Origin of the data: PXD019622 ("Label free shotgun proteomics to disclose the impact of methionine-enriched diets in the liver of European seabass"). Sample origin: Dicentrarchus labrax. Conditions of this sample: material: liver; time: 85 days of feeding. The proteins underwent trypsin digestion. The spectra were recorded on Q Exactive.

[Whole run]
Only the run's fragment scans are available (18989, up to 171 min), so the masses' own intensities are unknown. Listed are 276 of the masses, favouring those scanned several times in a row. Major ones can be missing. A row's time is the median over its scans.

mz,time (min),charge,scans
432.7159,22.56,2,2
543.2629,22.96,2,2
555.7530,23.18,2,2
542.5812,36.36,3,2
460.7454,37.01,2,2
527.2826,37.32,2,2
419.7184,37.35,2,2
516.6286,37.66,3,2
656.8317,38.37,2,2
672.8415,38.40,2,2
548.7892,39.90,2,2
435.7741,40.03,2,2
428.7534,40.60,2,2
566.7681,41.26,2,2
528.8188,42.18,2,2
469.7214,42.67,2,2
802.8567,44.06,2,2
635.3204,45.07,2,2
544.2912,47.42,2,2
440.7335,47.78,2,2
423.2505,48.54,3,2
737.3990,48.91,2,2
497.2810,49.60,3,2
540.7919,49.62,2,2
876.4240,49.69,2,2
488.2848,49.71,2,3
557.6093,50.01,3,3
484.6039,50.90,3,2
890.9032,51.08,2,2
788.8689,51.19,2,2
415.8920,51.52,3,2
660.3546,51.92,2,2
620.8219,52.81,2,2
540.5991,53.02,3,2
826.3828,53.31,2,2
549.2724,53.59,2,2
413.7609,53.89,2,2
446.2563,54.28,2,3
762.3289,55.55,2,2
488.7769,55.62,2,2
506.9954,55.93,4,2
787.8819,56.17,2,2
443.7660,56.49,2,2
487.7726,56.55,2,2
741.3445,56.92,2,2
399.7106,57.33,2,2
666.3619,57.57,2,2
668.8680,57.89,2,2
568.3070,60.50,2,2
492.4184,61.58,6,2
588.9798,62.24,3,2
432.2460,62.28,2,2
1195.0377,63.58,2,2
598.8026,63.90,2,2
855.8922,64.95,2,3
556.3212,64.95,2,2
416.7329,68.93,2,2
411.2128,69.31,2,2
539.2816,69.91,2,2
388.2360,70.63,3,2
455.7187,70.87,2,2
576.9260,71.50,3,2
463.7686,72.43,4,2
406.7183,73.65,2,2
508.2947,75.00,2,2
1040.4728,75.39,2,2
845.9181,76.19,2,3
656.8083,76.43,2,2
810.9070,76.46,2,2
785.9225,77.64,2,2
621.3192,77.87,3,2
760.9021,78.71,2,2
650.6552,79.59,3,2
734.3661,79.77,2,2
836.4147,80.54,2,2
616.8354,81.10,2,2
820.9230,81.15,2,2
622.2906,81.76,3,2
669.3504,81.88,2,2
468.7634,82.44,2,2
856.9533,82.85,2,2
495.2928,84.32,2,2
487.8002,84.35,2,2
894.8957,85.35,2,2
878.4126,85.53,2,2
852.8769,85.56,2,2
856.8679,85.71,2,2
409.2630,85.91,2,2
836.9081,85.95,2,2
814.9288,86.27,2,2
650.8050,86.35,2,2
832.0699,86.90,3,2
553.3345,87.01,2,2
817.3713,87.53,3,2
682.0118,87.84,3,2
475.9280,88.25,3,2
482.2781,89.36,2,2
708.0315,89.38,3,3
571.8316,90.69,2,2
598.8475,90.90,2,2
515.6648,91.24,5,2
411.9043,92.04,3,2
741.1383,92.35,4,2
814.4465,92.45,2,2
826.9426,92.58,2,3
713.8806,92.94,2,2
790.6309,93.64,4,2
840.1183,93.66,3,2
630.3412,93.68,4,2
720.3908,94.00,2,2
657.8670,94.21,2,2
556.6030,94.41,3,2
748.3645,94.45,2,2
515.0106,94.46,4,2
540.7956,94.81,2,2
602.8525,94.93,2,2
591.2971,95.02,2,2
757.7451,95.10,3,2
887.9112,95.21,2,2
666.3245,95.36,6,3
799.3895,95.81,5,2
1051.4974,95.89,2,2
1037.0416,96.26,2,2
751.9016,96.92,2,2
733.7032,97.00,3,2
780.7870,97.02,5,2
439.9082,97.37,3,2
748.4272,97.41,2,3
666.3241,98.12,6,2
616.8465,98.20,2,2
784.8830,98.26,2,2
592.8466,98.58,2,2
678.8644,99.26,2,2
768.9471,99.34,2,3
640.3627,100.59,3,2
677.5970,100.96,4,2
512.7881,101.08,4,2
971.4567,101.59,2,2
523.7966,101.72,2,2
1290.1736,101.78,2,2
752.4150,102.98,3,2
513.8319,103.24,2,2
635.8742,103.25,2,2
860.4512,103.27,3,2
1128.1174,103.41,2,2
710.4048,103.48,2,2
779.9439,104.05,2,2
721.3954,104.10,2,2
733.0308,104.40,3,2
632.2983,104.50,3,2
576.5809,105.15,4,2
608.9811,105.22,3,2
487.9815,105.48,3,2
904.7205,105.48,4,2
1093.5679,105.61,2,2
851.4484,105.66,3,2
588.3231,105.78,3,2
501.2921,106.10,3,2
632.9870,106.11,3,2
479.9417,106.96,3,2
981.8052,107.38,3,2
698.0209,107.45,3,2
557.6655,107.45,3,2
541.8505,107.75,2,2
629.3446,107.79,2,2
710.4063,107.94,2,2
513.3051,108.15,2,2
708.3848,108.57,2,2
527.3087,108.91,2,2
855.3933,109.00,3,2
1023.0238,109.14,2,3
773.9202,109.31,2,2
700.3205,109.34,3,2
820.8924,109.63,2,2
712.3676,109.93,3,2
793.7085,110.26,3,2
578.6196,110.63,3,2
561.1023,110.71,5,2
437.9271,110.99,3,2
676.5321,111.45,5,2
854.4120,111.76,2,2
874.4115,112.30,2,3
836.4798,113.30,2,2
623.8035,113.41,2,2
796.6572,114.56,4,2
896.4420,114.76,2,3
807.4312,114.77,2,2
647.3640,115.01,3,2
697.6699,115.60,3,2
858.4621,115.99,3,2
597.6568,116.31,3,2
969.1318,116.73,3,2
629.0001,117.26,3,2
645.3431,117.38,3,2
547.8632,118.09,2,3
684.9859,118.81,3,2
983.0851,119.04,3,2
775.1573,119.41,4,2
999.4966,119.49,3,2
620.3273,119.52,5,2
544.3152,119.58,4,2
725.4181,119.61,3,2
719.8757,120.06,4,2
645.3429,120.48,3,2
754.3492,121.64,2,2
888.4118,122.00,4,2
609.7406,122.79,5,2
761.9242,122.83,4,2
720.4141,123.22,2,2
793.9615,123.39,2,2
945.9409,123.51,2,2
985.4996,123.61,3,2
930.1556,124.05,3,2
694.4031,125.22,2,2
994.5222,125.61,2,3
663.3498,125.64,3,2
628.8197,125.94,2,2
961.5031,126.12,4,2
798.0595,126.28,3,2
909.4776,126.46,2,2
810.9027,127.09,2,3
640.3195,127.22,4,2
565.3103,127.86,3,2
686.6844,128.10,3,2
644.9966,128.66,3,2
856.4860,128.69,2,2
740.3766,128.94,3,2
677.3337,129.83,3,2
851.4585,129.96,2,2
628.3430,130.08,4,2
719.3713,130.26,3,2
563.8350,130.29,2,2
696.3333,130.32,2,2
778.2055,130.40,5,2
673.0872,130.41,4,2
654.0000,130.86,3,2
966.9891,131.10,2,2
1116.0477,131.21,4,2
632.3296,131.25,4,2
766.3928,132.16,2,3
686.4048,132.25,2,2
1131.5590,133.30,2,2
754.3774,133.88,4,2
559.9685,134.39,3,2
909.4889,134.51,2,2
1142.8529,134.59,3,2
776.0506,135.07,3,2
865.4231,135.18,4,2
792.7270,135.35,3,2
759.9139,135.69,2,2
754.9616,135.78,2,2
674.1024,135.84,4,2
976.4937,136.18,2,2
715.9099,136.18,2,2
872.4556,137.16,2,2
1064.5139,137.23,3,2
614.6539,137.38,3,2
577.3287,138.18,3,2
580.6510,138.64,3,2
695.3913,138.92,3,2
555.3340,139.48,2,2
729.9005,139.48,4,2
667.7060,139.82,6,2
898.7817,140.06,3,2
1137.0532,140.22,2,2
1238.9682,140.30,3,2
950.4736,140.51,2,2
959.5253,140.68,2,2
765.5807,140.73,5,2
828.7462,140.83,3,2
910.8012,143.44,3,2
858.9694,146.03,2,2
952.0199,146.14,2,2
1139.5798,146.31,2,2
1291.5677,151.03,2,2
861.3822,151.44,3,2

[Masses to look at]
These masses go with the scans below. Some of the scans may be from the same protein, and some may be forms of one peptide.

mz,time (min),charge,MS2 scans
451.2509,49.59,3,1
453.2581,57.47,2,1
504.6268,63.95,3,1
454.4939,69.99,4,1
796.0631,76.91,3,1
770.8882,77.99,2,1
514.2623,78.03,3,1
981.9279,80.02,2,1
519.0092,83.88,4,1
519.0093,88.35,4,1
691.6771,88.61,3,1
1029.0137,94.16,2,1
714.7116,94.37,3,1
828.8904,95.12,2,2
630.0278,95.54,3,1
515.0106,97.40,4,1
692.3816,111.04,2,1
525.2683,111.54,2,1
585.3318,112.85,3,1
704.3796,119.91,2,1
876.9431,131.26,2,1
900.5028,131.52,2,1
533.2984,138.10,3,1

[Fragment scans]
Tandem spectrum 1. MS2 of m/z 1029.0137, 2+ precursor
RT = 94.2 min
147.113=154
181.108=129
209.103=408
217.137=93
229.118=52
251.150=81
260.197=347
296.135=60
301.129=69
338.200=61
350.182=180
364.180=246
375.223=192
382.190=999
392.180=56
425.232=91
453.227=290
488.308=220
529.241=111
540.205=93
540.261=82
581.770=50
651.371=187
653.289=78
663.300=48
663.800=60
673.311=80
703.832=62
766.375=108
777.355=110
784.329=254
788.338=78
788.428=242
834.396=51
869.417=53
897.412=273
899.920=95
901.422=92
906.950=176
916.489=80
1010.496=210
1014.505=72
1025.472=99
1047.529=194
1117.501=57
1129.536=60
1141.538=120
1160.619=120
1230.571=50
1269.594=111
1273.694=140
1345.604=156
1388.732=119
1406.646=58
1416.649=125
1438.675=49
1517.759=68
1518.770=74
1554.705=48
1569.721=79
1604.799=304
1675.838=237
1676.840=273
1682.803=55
Identified fragments: 147.113 = y1, 181.108 = internal-HA-CO, 209.103 = internal-HA, 217.137 = a2, 229.118 = internal-DL, 251.150 = internal-LH, 260.197 = y2, 296.135 = internal-HAS, 301.129 = internal-HY, 364.180 = b3-H2O, 375.223 = y3, 382.190 = b3, 392.180 = internal-YID, 425.232 = a4, 453.227 = b4, 488.308 = y4, 529.241 = internal-HYID, 540.261 = b5, 651.371 = y5, 703.832 = b12^2, 784.329 = b7, 788.428 = y6, 869.417 = a8, 897.412 = b8, 906.950 = y15^2, 916.489 = y7, 1010.496 = b9, 1047.529 = y8, 1141.538 = b10, 1160.619 = y9, 1269.594 = b11, 1273.694 = y10, 1388.732 = y11, 1406.646 = b12, 1517.759 = y12, 1518.770 = y12 isotope, 1569.721 = b13, 1604.799 = y13, 1675.838 = y14, 1676.840 = y14 isotope, 1682.803 = b14
Proposed peptide: MLHASEDLLMQHYIDLK - 99%
Source protein: Nucleoside diphosphate kinase (LOC127372923, A0A8C4GH80)

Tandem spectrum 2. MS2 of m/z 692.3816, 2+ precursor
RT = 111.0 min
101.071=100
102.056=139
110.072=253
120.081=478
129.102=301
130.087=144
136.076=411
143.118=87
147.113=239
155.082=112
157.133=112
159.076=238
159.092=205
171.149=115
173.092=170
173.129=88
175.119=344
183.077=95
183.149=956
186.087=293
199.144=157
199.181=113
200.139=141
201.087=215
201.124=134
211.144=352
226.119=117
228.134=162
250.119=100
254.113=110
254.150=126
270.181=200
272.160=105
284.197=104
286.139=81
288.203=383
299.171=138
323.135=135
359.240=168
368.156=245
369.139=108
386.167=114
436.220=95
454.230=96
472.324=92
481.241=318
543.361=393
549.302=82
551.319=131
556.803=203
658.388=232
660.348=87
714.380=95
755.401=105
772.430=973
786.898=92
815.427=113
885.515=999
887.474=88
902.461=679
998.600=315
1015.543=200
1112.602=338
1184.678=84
Identified fragments: 102.056 = a1, 173.092 = a2, 175.119 = y1, 183.077 = b2-H2O, 201.087 = b2, 254.113 = b3-H2O, 288.203 = y2, 299.171 = internal-ANL, 359.240 = y3, 368.156 = b4-H2O, 369.139 = b4-NH3, 386.167 = b4, 472.324 = y4, 481.241 = b5-H2O, 543.361 = y5, 658.388 = y6, 755.401 = y7-NH3, 772.430 = y7, 885.515 = y8, 998.600 = y9
Proposed peptide: EAANLLNDALAIR - 99%
Source protein: Kinesin light chain (klc1a, A0A8C4EGW9)

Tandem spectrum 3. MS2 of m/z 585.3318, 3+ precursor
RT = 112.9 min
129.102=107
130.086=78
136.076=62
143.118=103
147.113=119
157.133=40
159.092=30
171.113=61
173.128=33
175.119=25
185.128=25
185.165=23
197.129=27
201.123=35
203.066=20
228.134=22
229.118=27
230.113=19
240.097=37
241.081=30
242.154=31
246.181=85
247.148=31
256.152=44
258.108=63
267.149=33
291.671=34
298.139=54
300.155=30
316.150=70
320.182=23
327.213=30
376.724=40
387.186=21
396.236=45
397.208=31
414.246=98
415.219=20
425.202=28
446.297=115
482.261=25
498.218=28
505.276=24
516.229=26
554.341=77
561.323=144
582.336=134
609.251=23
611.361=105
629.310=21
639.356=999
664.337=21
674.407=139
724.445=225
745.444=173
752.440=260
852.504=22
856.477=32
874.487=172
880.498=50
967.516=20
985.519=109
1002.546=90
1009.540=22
Identified fragments: 129.102 = y1-H2O, 130.086 = y1-NH3, 143.118 = internal-AV-CO, 147.113 = y1, 157.133 = internal-AI-CO, 171.113 = internal-AV, 173.128 = internal-SL-CO, 185.128 = internal-AI, 201.123 = internal-SL, 203.066 = internal-DS, 229.118 = internal-ID, 230.113 = internal-QE-CO, 240.097 = internal-QE-H2O, 246.181 = y2, 247.148 = b5-H2O^2, 256.152 = b5^2, 258.108 = internal-QE, 291.671 = b6^2, 298.139 = internal-IDS-H2O, 300.155 = internal-AID, 316.150 = internal-IDS, 320.182 = b7^2, 327.213 = b3, 376.724 = b8^2, 387.186 = internal-AIDS, 396.236 = b4-H2O, 414.246 = b4, 415.219 = internal-DSLV, 446.297 = y4, 505.276 = b10^2, 554.341 = a6, 561.323 = y5, 582.336 = b6, 611.361 = a7, 639.356 = b7, 674.407 = y6, 724.445 = a8, 745.444 = y7, 752.440 = b8, 852.504 = a9, 856.477 = y8-H2O, 874.487 = y8, 880.498 = b9, 985.519 = y9-NH3, 1002.546 = y9, 1009.540 = b10
Proposed peptide: RAVSPAGLQEAIDSLVK - 99%
Source protein: Phosphoacetylglucosamine mutase (pgm3, A0A8C4ELL2)

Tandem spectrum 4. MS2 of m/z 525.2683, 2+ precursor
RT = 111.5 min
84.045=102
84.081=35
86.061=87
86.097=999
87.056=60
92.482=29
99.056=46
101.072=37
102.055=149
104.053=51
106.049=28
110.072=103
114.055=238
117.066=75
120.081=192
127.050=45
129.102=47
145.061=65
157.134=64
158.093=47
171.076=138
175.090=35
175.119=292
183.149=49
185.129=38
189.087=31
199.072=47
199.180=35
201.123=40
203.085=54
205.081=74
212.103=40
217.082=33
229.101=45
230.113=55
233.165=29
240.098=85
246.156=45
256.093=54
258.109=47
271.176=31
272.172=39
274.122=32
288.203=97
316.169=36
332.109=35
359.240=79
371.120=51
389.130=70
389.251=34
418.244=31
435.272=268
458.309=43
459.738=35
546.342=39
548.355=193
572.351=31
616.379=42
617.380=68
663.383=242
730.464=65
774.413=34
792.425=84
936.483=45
Identified fragments: 84.045 = imm. E-H2O, 86.061 = a1, 86.097 = imm. L/I, 102.055 = imm. E, 114.055 = b1, 117.066 = internal-GS-CO, 120.081 = imm. F, 127.050 = internal-GS-H2O, 145.061 = internal-GS, 158.093 = y1-NH3, 171.076 = b2, 175.119 = y1, 189.087 = internal-SE-CO, 199.072 = internal-SE-H2O, 217.082 = internal-SE, 230.113 = a3, 240.098 = b3-H2O, 258.109 = b3, 271.176 = y2-NH3, 288.203 = y2, 332.109 = internal-SED, 389.130 = internal-GSED, 418.244 = y3-NH3, 435.272 = y3, 459.738 = y8-H2O^2, 548.355 = y4, 663.383 = y5, 774.413 = y6-H2O, 792.425 = y6, 936.483 = y8
Proposed peptide: [Acetyl]-AGSEDIFLR - 99%
Source protein: Serine/threonine-protein phosphatase CPPED1 (CPPED1, E6ZGN9)

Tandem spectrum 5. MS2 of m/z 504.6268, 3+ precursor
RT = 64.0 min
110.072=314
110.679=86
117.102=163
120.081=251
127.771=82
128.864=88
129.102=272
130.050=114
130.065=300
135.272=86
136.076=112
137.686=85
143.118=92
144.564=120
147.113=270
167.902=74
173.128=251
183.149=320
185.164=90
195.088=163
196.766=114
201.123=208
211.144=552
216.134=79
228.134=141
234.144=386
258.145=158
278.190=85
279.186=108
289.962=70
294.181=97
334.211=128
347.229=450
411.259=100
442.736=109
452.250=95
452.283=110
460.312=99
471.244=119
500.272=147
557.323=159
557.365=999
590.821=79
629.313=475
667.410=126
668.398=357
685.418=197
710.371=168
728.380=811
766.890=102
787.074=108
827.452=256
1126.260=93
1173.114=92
Identified fragments: 129.102 = y1-H2O, 147.113 = y1, 173.128 = internal-IS-CO, 183.149 = internal-PI-CO, 201.123 = internal-IS, 211.144 = internal-PI, 216.134 = y2-H2O, 228.134 = internal-VQ, 234.144 = y2, 258.145 = b2, 279.186 = y5^2, 334.211 = y6-H2O^2, 347.229 = y3, 411.259 = internal-PIIS, 452.283 = internal-QPII, 460.312 = y4, 471.244 = internal-LEEV, 500.272 = b4, 557.365 = y5, 629.313 = b5, 667.410 = y6-H2O, 668.398 = y6-NH3, 685.418 = y6, 710.371 = b6-H2O, 728.380 = b6, 827.452 = b7
Proposed peptide: KELEEVVQPIISK - 99%
Source protein: Endoplasmic reticulum chaperone BIP (hspa5, A0A8C4DJ82)

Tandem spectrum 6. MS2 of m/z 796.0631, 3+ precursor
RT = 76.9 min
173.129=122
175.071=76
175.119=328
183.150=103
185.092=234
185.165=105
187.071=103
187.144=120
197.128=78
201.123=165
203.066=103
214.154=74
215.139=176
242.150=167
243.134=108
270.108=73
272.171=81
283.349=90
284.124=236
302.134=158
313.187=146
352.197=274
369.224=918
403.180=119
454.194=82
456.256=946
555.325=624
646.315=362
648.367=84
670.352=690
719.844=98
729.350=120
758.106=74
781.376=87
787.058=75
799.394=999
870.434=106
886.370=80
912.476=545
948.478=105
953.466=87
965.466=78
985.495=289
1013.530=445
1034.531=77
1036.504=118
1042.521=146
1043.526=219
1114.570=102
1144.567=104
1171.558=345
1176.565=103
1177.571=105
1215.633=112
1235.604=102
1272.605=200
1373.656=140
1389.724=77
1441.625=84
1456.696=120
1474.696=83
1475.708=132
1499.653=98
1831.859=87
Identified fragments: 173.129 = internal-VT-CO, 175.071 = a2, 175.119 = y1, 185.092 = internal-SP, 187.071 = internal-EG, 187.144 = internal-TL-CO, 197.128 = internal-TL-H2O, 201.123 = internal-VT, 203.066 = b2, 215.139 = internal-TL, 243.134 = internal-LE, 272.171 = y2, 284.124 = b3-H2O, 302.134 = b3, 352.197 = y3-NH3, 369.224 = y3, 403.180 = b4, 456.256 = y4, 555.325 = y5, 646.315 = b6, 670.352 = y6, 781.376 = y7-H2O, 799.394 = y7, 912.476 = y8, 985.495 = b9, 1013.530 = y9, 1042.521 = b10, 1114.570 = y10, 1171.558 = b11, 1272.605 = b12, 1373.656 = b13, 1456.696 = b14-H2O, 1474.696 = b14, 1475.708 = b14 isotope, 1831.859 = b17
Proposed peptide: DSVTSRPLEGETTTLEDVSPPR - 99%
Source protein: Fibronectin (fn1b, A0A8C4HY70)

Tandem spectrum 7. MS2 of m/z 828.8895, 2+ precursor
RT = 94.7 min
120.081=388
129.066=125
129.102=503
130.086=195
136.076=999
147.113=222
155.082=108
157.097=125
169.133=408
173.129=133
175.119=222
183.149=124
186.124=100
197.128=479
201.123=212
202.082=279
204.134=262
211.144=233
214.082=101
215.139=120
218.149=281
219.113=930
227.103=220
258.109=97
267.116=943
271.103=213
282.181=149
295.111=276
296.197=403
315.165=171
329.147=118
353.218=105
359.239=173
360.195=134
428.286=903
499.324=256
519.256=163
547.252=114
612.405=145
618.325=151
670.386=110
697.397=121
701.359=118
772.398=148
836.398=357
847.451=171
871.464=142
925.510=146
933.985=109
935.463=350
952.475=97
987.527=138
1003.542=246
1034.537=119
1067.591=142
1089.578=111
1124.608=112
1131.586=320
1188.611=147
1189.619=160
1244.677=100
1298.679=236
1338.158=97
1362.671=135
Identified fragments: 129.102 = y1-H2O, 130.086 = y1-NH3, 136.076 = imm. Y, 147.113 = y1, 186.124 = y2-H2O, 204.134 = y2, 267.116 = a2, 295.111 = b2, 296.197 = internal-PVV, 315.165 = y3-H2O, 329.147 = internal-SSGP, 353.218 = internal-GPVV, 519.256 = y4, 618.325 = y5, 701.359 = y6-CH4SO, 772.398 = y7-CH4SO, 836.398 = y7, 871.464 = y8-CH4SO, 935.463 = y8, 1034.537 = y9, 1067.591 = y10-CH4SO, 1124.608 = y11-CH4SO, 1131.586 = y10, 1188.611 = y11, 1189.619 = y11 isotope, 1298.679 = y13-CH4SO, 1362.671 = y13
Proposed peptide: YMSSGPVVAM[Oxidation]VWEGK - 99%
Source protein: Nucleoside diphosphate kinase (LOC127372923, A0A8C4GH80)

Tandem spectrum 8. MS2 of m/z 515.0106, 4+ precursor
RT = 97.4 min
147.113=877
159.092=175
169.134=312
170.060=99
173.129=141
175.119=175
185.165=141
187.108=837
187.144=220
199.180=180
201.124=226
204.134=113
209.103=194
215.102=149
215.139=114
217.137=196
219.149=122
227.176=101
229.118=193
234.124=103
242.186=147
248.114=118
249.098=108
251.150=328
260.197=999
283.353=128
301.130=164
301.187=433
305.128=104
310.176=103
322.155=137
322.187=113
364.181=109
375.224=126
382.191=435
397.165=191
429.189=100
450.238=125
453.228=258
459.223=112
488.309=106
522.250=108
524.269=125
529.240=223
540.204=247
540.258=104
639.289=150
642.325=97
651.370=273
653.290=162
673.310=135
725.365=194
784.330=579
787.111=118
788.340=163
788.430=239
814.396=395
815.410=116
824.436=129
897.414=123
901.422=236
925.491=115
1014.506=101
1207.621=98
The same neutral mass as scan 1, in a different charge state, but 3 min later. The peaks in common include scan 1's b7, b8, y1, y2, y3, y4, y5 and y6.
Identified fragments: 147.113 = y1, 217.137 = a2, 242.186 = y2-H2O, 260.197 = y2, 322.187 = internal-LHA, 364.181 = b3-H2O, 375.224 = y3, 382.191 = b3, 397.165 = internal-MQH, 429.189 = internal-QHY, 450.238 = y7-NH3^2, 453.228 = b4, 488.309 = y4, 522.250 = b5-H2O, 524.269 = y8^2, 529.240 = internal-HYID, 540.258 = b5, 651.370 = y5, 784.330 = b7, 788.430 = y6, 897.414 = b8
Proposed peptide: MLHASEDLLMQHYIDLK - 99%
Source protein: Nucleoside diphosphate kinase (LOC127372923, A0A8C4GH80)

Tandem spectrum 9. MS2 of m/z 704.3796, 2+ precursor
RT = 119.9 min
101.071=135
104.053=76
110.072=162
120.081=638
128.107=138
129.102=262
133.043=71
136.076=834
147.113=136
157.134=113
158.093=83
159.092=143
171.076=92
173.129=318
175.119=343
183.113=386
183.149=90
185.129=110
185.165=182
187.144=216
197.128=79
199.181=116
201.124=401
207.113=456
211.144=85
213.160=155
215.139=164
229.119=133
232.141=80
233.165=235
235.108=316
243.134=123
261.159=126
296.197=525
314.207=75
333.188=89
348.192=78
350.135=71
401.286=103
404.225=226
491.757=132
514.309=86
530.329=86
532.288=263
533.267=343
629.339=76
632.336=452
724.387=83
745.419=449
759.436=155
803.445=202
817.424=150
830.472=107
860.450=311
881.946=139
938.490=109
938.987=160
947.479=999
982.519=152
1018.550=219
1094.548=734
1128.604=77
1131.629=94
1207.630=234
Identified fragments: 120.081 = imm. F, 158.093 = y1-NH3, 173.129 = a2, 175.119 = y1, 183.113 = b2-H2O, 185.165 = internal-LV-CO, 187.144 = internal-TL-CO, 197.128 = internal-TL-H2O, 201.124 = b2, 207.113 = internal-FS-CO, 213.160 = internal-LV, 215.139 = internal-TL, 229.119 = internal-DL, 232.141 = y2, 233.165 = internal-LF-CO, 235.108 = internal-FS, 261.159 = internal-LF, 296.197 = b3-H2O, 314.207 = b3, 333.188 = y3, 348.192 = internal-LFS, 350.135 = internal-FSD, 404.225 = y4, 533.267 = y5, 632.336 = y6, 745.419 = y7, 860.450 = y8, 947.479 = y9, 1094.548 = y10, 1207.630 = y11
Proposed peptide: VTLFSDLVEATGR - 99%
Source protein: Rho guanine nucleotide exchange factor 2 (arhgef2b, A0A8P4GDX9)

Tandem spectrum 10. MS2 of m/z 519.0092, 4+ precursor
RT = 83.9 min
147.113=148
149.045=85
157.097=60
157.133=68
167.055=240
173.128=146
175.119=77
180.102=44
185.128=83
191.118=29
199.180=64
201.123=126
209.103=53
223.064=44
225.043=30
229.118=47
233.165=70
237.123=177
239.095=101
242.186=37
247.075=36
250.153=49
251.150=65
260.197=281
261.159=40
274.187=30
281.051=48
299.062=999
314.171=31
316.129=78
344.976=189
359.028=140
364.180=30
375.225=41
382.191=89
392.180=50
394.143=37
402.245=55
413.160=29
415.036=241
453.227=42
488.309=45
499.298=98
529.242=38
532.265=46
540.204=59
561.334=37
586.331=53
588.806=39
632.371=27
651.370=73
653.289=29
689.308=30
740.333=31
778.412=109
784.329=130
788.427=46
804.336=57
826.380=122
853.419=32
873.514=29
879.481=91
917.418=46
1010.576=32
Relative to scan 8, the neutral mass is about 15.99 Da heavier. Shared peaks include that scan's b4, b7, y1, y2, y3, y4, y5 and y6. Moved by the same mass, divided by the ion's charge: scan 8's y8^2 to 532.265.
Identified fragments: 147.113 = y1, 242.186 = y2-H2O, 260.197 = y2, 364.180 = b3-H2O, 375.225 = y3, 382.191 = b3, 453.227 = b4, 488.309 = y4, 529.242 = b13^3, 532.265 = y8^2, 588.806 = y9^2, 651.370 = y5, 784.329 = b7, 788.427 = y6
Proposed peptide: MLHASEDLLM[Oxidation]QHYIDLK - 99%
Source protein: Nucleoside diphosphate kinase (LOC127372923, A0A8C4GH80)

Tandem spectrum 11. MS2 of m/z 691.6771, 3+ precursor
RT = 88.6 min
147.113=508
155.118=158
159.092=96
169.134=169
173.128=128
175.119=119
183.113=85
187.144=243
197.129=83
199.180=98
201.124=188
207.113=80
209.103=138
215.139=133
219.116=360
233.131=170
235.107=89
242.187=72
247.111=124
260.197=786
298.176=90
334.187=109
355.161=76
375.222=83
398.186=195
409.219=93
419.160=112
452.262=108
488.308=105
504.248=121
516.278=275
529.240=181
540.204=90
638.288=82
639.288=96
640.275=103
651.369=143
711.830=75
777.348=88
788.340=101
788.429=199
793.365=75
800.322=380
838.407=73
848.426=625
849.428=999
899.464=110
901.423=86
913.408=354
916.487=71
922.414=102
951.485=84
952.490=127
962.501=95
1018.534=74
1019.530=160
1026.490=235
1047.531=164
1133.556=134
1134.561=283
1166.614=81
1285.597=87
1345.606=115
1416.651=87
Same neutral mass as scan 10, in a different charge state, but 5 min later. A modification may sit on another residue here, which would move the fragments between the two sites. The peaks in common include that scan's y1, y2, y3, y4, y5 and y6.
Identified fragments: 147.113 = y1, 197.129 = b2-CH4SO, 233.131 = a2, 242.187 = y2-H2O, 260.197 = y2, 334.187 = b3-CH4SO, 375.222 = y3, 398.186 = b3, 488.308 = y4, 529.240 = internal-HYID, 651.369 = y5, 711.830 = b12^2, 788.429 = y6, 793.365 = b13^2, 800.322 = b7, 899.464 = y7-NH3, 913.408 = b8, 916.487 = y7, 1026.490 = b9, 1047.531 = y8, 1285.597 = b11
Proposed peptide: M[Oxidation]LHASEDLLMQHYIDLK - 99%
Source protein: Nucleoside diphosphate kinase (LOC127372923, A0A8C4GH80)
Another precursor seems to contribute: M[Oxidation]VDGLPINDFSR (2+), giving 175.119 = y1, 247.111 = b2, 409.219 = y3, 419.160 = b4, 638.288 = y5, 848.426 = y7, 1018.534 = y9, 1133.556 = y10

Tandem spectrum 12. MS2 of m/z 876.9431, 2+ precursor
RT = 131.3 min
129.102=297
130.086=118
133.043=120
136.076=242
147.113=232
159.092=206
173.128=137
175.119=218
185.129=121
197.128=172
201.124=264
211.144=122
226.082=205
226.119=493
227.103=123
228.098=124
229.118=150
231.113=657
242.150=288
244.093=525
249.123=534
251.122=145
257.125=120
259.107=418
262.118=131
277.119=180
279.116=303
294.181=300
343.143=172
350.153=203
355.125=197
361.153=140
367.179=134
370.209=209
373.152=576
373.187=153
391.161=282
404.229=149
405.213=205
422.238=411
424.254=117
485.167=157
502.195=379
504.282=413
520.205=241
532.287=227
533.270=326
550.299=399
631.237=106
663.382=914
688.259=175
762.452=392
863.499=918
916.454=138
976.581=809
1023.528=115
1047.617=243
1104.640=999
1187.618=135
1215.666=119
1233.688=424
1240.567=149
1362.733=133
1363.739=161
Identified fragments: 129.102 = y1-H2O, 130.086 = y1-NH3, 147.113 = y1, 173.128 = internal-TV-CO, 185.129 = internal-AL, 201.124 = internal-TV, 226.082 = internal-NE-H2O, 242.150 = internal-LQ, 244.093 = internal-NE, 249.123 = a2, 257.125 = internal-QQ, 259.107 = b2-H2O, 262.118 = internal-FN, 277.119 = b2, 294.181 = y2, 370.209 = internal-LQQ, 373.152 = b3-H2O, 391.161 = b3, 404.229 = y3-H2O, 405.213 = y3-NH3, 422.238 = y3, 502.195 = b4-H2O, 520.205 = b4, 532.287 = y4-H2O, 533.270 = y4-NH3, 550.299 = y4, 631.237 = b5-H2O, 663.382 = y5, 688.259 = b6-H2O, 762.452 = y6, 863.499 = y7, 976.581 = y8, 1047.617 = y9, 1104.640 = y10, 1215.666 = y11-H2O, 1233.688 = y11, 1362.733 = y12, 1363.739 = y12 isotope
Proposed peptide: EFNEEGALTVLQQFK - 99%
Source protein: RRM domain-containing protein (LOC127357946, A0A8C4DVD7)

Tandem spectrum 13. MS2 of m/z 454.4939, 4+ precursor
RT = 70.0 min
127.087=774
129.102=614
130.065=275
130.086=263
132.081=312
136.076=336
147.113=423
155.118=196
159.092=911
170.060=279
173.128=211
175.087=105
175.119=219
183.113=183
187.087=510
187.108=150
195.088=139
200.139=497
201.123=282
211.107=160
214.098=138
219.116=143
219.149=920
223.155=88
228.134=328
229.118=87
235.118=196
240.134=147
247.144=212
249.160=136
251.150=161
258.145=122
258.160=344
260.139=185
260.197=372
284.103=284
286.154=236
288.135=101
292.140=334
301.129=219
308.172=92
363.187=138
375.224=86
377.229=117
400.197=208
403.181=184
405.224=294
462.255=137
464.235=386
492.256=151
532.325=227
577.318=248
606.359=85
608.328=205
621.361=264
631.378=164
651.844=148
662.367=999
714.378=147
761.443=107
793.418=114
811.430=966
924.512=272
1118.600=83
Identified fragments: 129.102 = y1-H2O, 130.086 = y1-NH3, 147.113 = y1, 159.092 = imm. W, 258.145 = y2-H2O, 258.160 = a2, 286.154 = b2, 292.140 = internal-PGH, 308.172 = internal-GHL, 363.187 = y3, 400.197 = b3, 405.224 = internal-PGHL, 464.235 = y4, 577.318 = y5, 608.328 = y11^2, 651.844 = y12^2, 714.378 = y6, 793.418 = y7-H2O, 811.430 = y7, 924.512 = y8, 1118.600 = y10
Proposed peptide: VWNLSPGHLPHITSEK - 99%
Source protein: glycerol kinase (LOC127366199, A0A8C4HTV9)

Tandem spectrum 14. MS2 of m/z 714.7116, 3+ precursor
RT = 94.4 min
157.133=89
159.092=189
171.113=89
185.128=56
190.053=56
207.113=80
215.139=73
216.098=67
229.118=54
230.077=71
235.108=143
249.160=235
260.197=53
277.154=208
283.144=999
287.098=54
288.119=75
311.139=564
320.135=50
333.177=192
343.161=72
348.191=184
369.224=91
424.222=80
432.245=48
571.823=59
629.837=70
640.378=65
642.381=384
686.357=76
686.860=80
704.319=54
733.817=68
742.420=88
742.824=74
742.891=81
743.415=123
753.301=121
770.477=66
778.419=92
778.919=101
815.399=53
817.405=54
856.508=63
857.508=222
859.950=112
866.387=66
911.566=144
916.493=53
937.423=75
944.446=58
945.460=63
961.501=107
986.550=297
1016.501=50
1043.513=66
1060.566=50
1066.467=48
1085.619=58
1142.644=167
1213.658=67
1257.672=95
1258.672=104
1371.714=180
Identified fragments: 157.133 = internal-AI-CO, 185.128 = internal-AI, 207.113 = internal-YA-CO, 229.118 = internal-VE, 230.077 = internal-ND, 235.108 = internal-YA, 249.160 = internal-YI-CO, 277.154 = internal-YI, 283.144 = a2, 287.098 = internal-NDG, 311.139 = b2, 333.177 = y3, 343.161 = internal-IND, 348.191 = internal-IYA, 424.222 = b3, 432.245 = y4, 571.823 = y11^2, 642.381 = y6, 686.357 = y13^2, 686.860 = y13^2 isotope, 770.477 = y7, 778.419 = y15^2, 778.919 = y15^2 isotope, 857.508 = y8, 859.950 = y16^2, 916.493 = y17^2, 986.550 = y9, 1085.619 = y10, 1142.644 = y11, 1257.672 = y12, 1258.672 = y12 isotope, 1371.714 = y13
Proposed peptide: FYIYAINDGVESKPLVGEK - 99%
Source protein: Fibronectin (fn1b, A0A8C4HY70)

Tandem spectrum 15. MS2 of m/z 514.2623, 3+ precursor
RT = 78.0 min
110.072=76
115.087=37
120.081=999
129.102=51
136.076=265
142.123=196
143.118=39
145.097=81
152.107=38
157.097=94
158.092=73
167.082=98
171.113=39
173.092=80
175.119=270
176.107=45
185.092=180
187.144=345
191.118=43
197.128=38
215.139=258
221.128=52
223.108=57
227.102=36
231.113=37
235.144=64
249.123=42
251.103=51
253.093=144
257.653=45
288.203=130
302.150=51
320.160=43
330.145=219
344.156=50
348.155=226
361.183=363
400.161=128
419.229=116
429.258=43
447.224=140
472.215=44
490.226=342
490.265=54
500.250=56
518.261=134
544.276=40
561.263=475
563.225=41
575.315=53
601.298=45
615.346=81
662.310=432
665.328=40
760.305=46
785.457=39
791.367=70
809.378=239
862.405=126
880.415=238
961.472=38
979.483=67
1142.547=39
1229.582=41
Identified fragments: 120.081 = imm. F, 136.076 = imm. Y, 143.118 = internal-VA-CO, 145.097 = internal-TA-CO, 157.097 = internal-PS-CO, 158.092 = y1-NH3, 167.082 = internal-PS-H2O, 171.113 = internal-VA, 173.092 = internal-TA, 175.119 = y1, 185.092 = internal-PS, 187.144 = a2, 197.128 = b2-H2O, 215.139 = b2, 221.128 = internal-FT-CO, 223.108 = internal-SY-CO, 231.113 = internal-FT-H2O, 249.123 = internal-FT, 251.103 = internal-SY, 302.150 = internal-AFT-H2O, 320.160 = internal-AFT, 330.145 = internal-PSY-H2O, 344.156 = y3-NH3, 348.155 = internal-PSY, 361.183 = y3, 419.229 = internal-VAFT, 447.224 = internal-PSYV, 472.215 = y4-H2O, 490.226 = y4, 518.261 = internal-PSYVA, 544.276 = b5-H2O, 561.263 = y5, 662.310 = y6, 665.328 = internal-PSYVAF, 791.367 = y7-H2O, 809.378 = y7, 862.405 = y8-H2O, 880.415 = y8, 961.472 = y9-H2O, 979.483 = y9, 1142.547 = y10, 1229.582 = y11
Proposed peptide: ITPSYVAFTAEGER - 90%
Source protein: Endoplasmic reticulum chaperone BIP (hspa5, A0A8C4DJ82)

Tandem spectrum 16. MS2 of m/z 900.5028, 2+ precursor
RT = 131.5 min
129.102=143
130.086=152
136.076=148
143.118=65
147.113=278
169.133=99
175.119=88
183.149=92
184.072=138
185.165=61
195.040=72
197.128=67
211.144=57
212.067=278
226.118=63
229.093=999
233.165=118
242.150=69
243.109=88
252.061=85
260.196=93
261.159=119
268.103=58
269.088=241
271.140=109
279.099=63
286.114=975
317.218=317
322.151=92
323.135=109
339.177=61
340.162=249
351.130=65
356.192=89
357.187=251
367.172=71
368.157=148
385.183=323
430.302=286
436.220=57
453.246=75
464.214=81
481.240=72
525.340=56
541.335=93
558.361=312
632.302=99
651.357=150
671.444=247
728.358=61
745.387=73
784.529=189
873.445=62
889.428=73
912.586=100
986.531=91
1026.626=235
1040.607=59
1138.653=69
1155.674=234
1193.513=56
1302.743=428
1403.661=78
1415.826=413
Identified fragments: 129.102 = y1-H2O, 130.086 = y1-NH3, 147.113 = y1, 212.067 = b2-NH3, 229.093 = b2, 233.165 = internal-LF-CO, 242.150 = internal-QL, 243.109 = internal-NQ, 260.196 = y2, 261.159 = internal-LF, 268.103 = b3-H2O, 269.088 = b3-NH3, 271.140 = internal-NGV, 286.114 = b3, 317.218 = y3, 356.192 = internal-NQL, 357.187 = a4, 367.172 = b4-H2O, 368.157 = b4-NH3, 385.183 = b4, 430.302 = y4, 481.240 = b5-NH3, 541.335 = y5-NH3, 558.361 = y5, 671.444 = y6, 784.529 = y7, 912.586 = y8, 1026.626 = y9, 1138.653 = y10-NH3, 1155.674 = y10, 1302.743 = y11, 1415.826 = y12
Proposed peptide: NNGVLFENQLLQIGIK - 99%
Source protein: AP-2 complex subunit alpha (A0A8P4KE59)

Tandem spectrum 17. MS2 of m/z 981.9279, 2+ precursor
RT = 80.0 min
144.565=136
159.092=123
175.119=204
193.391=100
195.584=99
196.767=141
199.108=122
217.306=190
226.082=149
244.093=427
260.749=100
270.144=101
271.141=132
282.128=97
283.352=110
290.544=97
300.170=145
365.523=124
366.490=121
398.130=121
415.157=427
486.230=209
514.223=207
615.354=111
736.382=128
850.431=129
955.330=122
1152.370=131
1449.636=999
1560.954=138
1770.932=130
Identified fragments: 226.082 = b2-H2O, 244.093 = b2, 271.141 = internal-NGV, 398.130 = b4-NH3, 415.157 = b4, 486.230 = a5, 514.223 = b5, 736.382 = y6, 850.431 = y7, 1449.636 = y12
Proposed peptide: NENGVPEDEENFEEAIK - 90%
Source protein: NEDD8-activating enzyme E1 regulatory subunit (nae1, A0A8C4ICK4)

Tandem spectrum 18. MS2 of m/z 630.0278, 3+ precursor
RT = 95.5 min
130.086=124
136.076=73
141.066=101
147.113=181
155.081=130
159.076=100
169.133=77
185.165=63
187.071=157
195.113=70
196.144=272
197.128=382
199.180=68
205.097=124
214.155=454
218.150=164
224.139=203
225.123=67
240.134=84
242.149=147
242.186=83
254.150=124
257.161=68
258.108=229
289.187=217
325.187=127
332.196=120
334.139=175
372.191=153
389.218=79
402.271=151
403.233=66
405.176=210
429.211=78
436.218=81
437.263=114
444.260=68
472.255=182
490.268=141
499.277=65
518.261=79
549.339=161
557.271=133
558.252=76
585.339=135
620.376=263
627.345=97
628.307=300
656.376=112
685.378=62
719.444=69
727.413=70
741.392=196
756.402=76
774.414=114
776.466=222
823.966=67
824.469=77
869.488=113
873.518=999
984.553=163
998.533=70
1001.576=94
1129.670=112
Identified fragments: 130.086 = y1-NH3, 147.113 = y1, 155.081 = internal-PG, 159.076 = internal-GE-CO, 187.071 = internal-GE, 205.097 = internal-FG, 214.155 = a2, 218.150 = y2, 224.139 = b2-H2O, 225.123 = b2-NH3, 242.149 = b2, 242.186 = internal-IK, 254.150 = internal-PGV, 257.161 = internal-KQ, 258.108 = internal-GEA, 289.187 = y3, 325.187 = internal-PGVA, 332.196 = internal-AFI, 334.139 = internal-FGE, 372.191 = b3-NH3, 389.218 = b3, 402.271 = y4, 403.233 = internal-AFIA, 405.176 = internal-FGEA, 429.211 = b4-NH3, 437.263 = y9^2, 472.255 = internal-PGVAF, 499.277 = b9-H2O^2, 549.339 = y5, 557.271 = b5-H2O, 558.252 = b5-NH3, 585.339 = internal-PGVAFI, 620.376 = y6, 628.307 = b6-H2O, 719.444 = y7, 741.392 = b7-H2O, 776.466 = y8, 823.966 = y16^2, 824.469 = y16^2 isotope, 869.488 = b8-H2O, 873.518 = y9, 984.553 = y10-NH3, 998.533 = b9-NH3, 1001.576 = y10, 1129.670 = y11
Proposed peptide: QLFGEAIKQPGVAFIAAK - 99%
Source protein: Cathepsin D (ctsd, A0A8C4I4Q0)

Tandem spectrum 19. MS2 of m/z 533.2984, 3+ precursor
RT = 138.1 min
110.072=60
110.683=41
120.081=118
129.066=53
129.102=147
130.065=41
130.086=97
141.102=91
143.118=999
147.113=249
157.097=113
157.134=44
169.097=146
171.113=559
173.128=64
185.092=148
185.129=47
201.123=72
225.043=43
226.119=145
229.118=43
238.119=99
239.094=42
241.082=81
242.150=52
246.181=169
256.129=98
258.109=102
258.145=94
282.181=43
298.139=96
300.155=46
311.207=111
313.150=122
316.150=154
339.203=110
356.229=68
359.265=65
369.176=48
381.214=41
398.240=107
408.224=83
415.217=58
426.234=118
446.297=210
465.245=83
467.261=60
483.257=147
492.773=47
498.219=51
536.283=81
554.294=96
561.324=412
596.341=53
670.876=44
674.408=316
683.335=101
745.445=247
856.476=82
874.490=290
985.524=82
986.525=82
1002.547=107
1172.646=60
Against scan 3, this peptide measures about 156.10 Da lighter. Shared peaks include that scan's y1, y2, y4, y5, y6, y7, y8 and y9. Moved by the same mass: that scan's b3 to 171.113 (b2 here), b4 to 258.145 (b3 here), b6 to 426.234 (b5 here), b7 to 483.257 (b6 here), b8 to 596.341 (b7 here).
Identified fragments: 129.066 = internal-AG, 129.102 = y1-H2O, 130.086 = y1-NH3, 141.102 = internal-PA-CO, 143.118 = a2, 147.113 = y1, 157.097 = internal-SP-CO, 157.134 = internal-AI-CO, 169.097 = internal-PA, 171.113 = b2, 173.128 = internal-SL-CO, 185.092 = internal-SP, 185.129 = internal-AI, 201.123 = internal-SL, 226.119 = internal-PAG, 229.118 = internal-ID, 238.119 = internal-SPA-H2O, 242.150 = internal-LQ, 246.181 = y2, 256.129 = internal-SPA, 258.109 = internal-QE, 258.145 = b3, 298.139 = internal-IDS-H2O, 300.155 = internal-AID, 313.150 = internal-SPAG, 316.150 = internal-IDS, 339.203 = internal-PAGL, 359.265 = y3, 398.240 = a5, 408.224 = b5-H2O, 415.217 = internal-DSLV, 426.234 = b5, 446.297 = y4, 465.245 = b6-H2O, 467.261 = internal-PAGLQ, 483.257 = b6, 492.773 = y9-H2O^2, 561.324 = y5, 596.341 = b7, 670.876 = y13^2, 674.408 = y6, 745.445 = y7, 856.476 = y8-H2O, 874.490 = y8, 985.524 = y9-NH3, 986.525 = y9-NH3 isotope, 1002.547 = y9, 1172.646 = y11
Proposed peptide: AVSPAGLQEAIDSLVK - 99%
Source protein: Phosphoacetylglucosamine mutase (pgm3, A0A8C4ELL2)

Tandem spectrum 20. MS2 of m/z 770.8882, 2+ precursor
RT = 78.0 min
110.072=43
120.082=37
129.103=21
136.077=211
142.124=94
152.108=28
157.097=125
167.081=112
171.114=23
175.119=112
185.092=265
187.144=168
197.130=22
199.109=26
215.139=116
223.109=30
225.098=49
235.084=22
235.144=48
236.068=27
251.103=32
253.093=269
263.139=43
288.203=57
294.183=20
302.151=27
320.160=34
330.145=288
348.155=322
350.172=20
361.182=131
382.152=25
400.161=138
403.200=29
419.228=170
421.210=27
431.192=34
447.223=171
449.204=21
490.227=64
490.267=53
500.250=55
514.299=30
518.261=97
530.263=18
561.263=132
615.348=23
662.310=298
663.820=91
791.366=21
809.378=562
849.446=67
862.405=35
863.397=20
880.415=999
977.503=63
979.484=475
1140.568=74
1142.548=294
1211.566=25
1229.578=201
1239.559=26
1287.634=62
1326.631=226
The same neutral mass as scan 15, at another charge and at about the same time. Shared peaks include scan 15's y4, y5, y6, y7, y8, y9, y10 and y11.
Identified fragments: 120.082 = imm. F, 136.077 = imm. Y, 157.097 = internal-PS-CO, 167.081 = internal-PS-H2O, 171.114 = internal-VA, 175.119 = y1, 185.092 = internal-PS, 187.144 = a2, 197.130 = b2-H2O, 199.109 = internal-TP, 215.139 = b2, 223.109 = internal-SY-CO, 235.144 = internal-YV-CO, 251.103 = internal-SY, 263.139 = internal-YV, 294.183 = b3-H2O, 302.151 = internal-AFT-H2O, 320.160 = internal-AFT, 330.145 = internal-PSY-H2O, 348.155 = internal-PSY, 350.172 = internal-SYV, 361.182 = y3, 419.228 = internal-VAFT, 421.210 = internal-SYVA, 447.223 = internal-PSYV, 449.204 = internal-TPSY, 490.227 = y4, 518.261 = internal-PSYVA, 561.263 = y5, 662.310 = y6, 663.820 = y12^2, 791.366 = y7-H2O, 809.378 = y7, 862.405 = y8-H2O, 880.415 = y8, 979.484 = y9, 1142.548 = y10, 1211.566 = y11-H2O, 1229.578 = y11, 1326.631 = y12
Proposed peptide: ITPSYVAFTAEGER - 99%
Source protein: Endoplasmic reticulum chaperone BIP (hspa5, A0A8C4DJ82)

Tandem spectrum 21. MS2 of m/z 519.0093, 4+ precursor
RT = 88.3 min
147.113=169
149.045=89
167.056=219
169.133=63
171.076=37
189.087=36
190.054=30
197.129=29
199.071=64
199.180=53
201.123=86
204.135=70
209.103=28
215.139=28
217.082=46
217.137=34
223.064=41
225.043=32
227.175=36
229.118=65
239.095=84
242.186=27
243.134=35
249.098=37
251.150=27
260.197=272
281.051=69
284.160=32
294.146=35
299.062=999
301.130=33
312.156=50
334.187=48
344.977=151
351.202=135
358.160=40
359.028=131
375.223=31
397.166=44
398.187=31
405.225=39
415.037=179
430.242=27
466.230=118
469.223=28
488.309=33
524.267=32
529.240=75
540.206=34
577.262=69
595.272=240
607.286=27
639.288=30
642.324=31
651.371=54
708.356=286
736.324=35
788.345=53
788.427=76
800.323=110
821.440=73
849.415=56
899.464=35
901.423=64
Same precursor as scan 10, but 4 min later. A modification may sit on another residue here, which would move the fragments between the two sites. Shared peaks include that scan's b13^3, y1, y2, y3, y4, y5 and y6.
Identified fragments: 147.113 = y1, 197.129 = b2-CH4SO, 242.186 = y2-H2O, 260.197 = y2, 334.187 = b3-CH4SO, 375.223 = y3, 398.187 = b3, 405.225 = b4-CH4SO, 469.223 = b4, 488.309 = y4, 524.267 = y8^2, 529.240 = b13^3, 651.371 = y5, 736.324 = b7-CH4SO, 788.427 = y6, 800.323 = b7, 849.415 = b8-CH4SO, 899.464 = y7-NH3
Proposed peptide: M[Oxidation]LHASEDLLMQHYIDLK - 99%
Source protein: Nucleoside diphosphate kinase (LOC127372923, A0A8C4GH80)

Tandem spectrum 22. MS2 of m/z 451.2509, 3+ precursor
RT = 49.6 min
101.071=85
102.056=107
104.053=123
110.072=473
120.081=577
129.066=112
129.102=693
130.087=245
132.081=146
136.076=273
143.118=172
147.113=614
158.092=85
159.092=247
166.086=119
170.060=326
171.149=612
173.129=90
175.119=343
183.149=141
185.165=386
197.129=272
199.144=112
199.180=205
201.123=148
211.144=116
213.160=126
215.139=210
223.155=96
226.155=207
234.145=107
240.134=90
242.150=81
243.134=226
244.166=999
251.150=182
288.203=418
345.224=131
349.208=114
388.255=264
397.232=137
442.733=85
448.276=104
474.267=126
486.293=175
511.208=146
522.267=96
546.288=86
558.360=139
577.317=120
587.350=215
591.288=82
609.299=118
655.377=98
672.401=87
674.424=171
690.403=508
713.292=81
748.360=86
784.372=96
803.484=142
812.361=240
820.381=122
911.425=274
Identified fragments: 110.072 = imm. H, 129.102 = y1-H2O, 130.087 = y1-NH3, 147.113 = y1, 223.155 = a2, 251.150 = b2, 388.255 = y4, 558.360 = y6, 591.288 = b6-H2O, 609.299 = b6, 655.377 = y7-NH3, 672.401 = y7
Proposed peptide: HLSVDGANGIGALK - 90%
Source protein: Phosphoacetylglucosamine mutase (pgm3, A0A8C4ELL2)
Another precursor seems to contribute: VLLEVTTK (2+), giving 213.160 = b2, 349.208 = y3, 448.276 = y4, 577.317 = y5, 690.403 = y6, 803.484 = y7

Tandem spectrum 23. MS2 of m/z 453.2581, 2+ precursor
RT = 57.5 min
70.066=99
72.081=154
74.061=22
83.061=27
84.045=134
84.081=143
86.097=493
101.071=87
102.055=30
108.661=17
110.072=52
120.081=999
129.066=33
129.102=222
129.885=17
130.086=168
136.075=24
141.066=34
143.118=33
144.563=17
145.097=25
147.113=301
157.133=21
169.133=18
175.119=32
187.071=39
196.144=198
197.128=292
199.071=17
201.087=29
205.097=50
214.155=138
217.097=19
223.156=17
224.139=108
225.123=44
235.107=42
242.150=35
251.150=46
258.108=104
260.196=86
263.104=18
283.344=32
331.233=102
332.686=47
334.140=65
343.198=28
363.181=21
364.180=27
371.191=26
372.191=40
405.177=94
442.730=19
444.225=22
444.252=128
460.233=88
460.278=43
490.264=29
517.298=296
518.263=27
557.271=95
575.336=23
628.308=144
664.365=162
Relative to scan 18, the neutral mass is about 982.56 Da lighter. The peaks in common include that scan's b2 and y1. Shifted by that mass, divided by the ion's charge: that scan's y16^2 to 332.686 (y6^2 here).
Identified fragments: 84.045 = imm. E-H2O, 84.081 = imm. K-NH3, 86.097 = imm. L/I, 101.071 = a1, 102.055 = imm. E, 120.081 = imm. F, 129.102 = y1-H2O, 130.086 = y1-NH3, 147.113 = y1, 187.071 = internal-GE, 201.087 = internal-EA, 205.097 = internal-FG, 214.155 = a2, 224.139 = b2-H2O, 225.123 = b2-NH3, 242.150 = b2, 258.108 = internal-GEA, 260.196 = y2, 331.233 = y3, 332.686 = y6^2, 334.140 = internal-FGE, 371.191 = internal-GEAI, 372.191 = b3-NH3, 405.177 = internal-FGEA, 444.252 = p-H2O^2, 460.278 = y4, 517.298 = y5, 557.271 = b5-H2O, 628.308 = b6-H2O, 664.365 = y6
Proposed peptide: QLFGEAIK - 99%
Source protein: Cathepsin D (ctsd, A0A8C4I4Q0)

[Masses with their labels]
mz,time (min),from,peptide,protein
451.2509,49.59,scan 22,HLSVDGANGIGALK,pgm3
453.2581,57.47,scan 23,QLFGEAIK,ctsd
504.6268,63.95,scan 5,KELEEVVQPIISK,hspa5
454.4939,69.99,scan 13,VWNLSPGHLPHITSEK,glycerol kinase (A0A8C4HTV9)
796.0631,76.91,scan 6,DSVTSRPLEGETTTLEDVSPPR,fn1b
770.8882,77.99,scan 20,ITPSYVAFTAEGER,hspa5
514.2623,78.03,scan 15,ITPSYVAFTAEGER,hspa5
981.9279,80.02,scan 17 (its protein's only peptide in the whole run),NENGVPEDEENFEEAIK,nae1 (rests on one peptide)
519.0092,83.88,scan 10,MLHASEDLLM[Oxidation]QHYIDLK,Nucleoside diphosphate kinase (A0A8C4GH80)
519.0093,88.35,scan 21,M[Oxidation]LHASEDLLMQHYIDLK,Nucleoside diphosphate kinase (A0A8C4GH80)
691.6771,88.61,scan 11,M[Oxidation]LHASEDLLMQHYIDLK,Nucleoside diphosphate kinase (A0A8C4GH80)
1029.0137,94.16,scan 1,MLHASEDLLMQHYIDLK,Nucleoside diphosphate kinase (A0A8C4GH80)
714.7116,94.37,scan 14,FYIYAINDGVESKPLVGEK,fn1b
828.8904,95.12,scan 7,YMSSGPVVAM[Oxidation]VWEGK,Nucleoside diphosphate kinase (A0A8C4GH80)
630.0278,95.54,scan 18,QLFGEAIKQPGVAFIAAK,ctsd
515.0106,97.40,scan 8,MLHASEDLLMQHYIDLK,Nucleoside diphosphate kinase (A0A8C4GH80)
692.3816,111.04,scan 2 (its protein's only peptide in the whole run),EAANLLNDALAIR,klc1a (rests on one peptide)
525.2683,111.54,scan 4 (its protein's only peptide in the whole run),[Acetyl]-AGSEDIFLR,CPPED1 (rests on one peptide)
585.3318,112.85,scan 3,RAVSPAGLQEAIDSLVK,pgm3
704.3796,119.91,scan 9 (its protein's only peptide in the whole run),VTLFSDLVEATGR,arhgef2b (rests on one peptide)
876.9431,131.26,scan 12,EFNEEGALTVLQQFK,RRM domain-containing protein (A0A8C4DVD7)
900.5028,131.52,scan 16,NNGVLFENQLLQIGIK,AP-2 complex subunit alpha (A0A8P4KE59)
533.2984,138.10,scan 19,AVSPAGLQEAIDSLVK,pgm3

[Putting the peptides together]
- Scans 1, 7, 8, 10, 11 and 21: 2 peptides of Nucleoside diphosphate kinase (LOC127372923, A0A8C4GH80). These scans cover residues 41-57 and 68-82 of its 152 residues.
- Scans 3, 19 and 22: 3 peptides of Phosphoacetylglucosamine mutase (pgm3, A0A8C4ELL2). These scans cover residues 233-246 and 498-514 of its 570 residues.
- Scans 5, 15 and 20: 2 peptides of Endoplasmic reticulum chaperone BIP (hspa5, A0A8C4DJ82). These scans cover residues 62-75 and 622-634 of its 657 residues.
- Scans 6 and 14: 2 peptides of Fibronectin (fn1b, A0A8C4HY70). These scans cover residues 965-983 and 1788-1809 of its 2368 residues.
- Scans 18 and 23: 2 peptides of Cathepsin D (ctsd, A0A8C4I4Q0). These scans cover residues 166-183 of its 399 residues.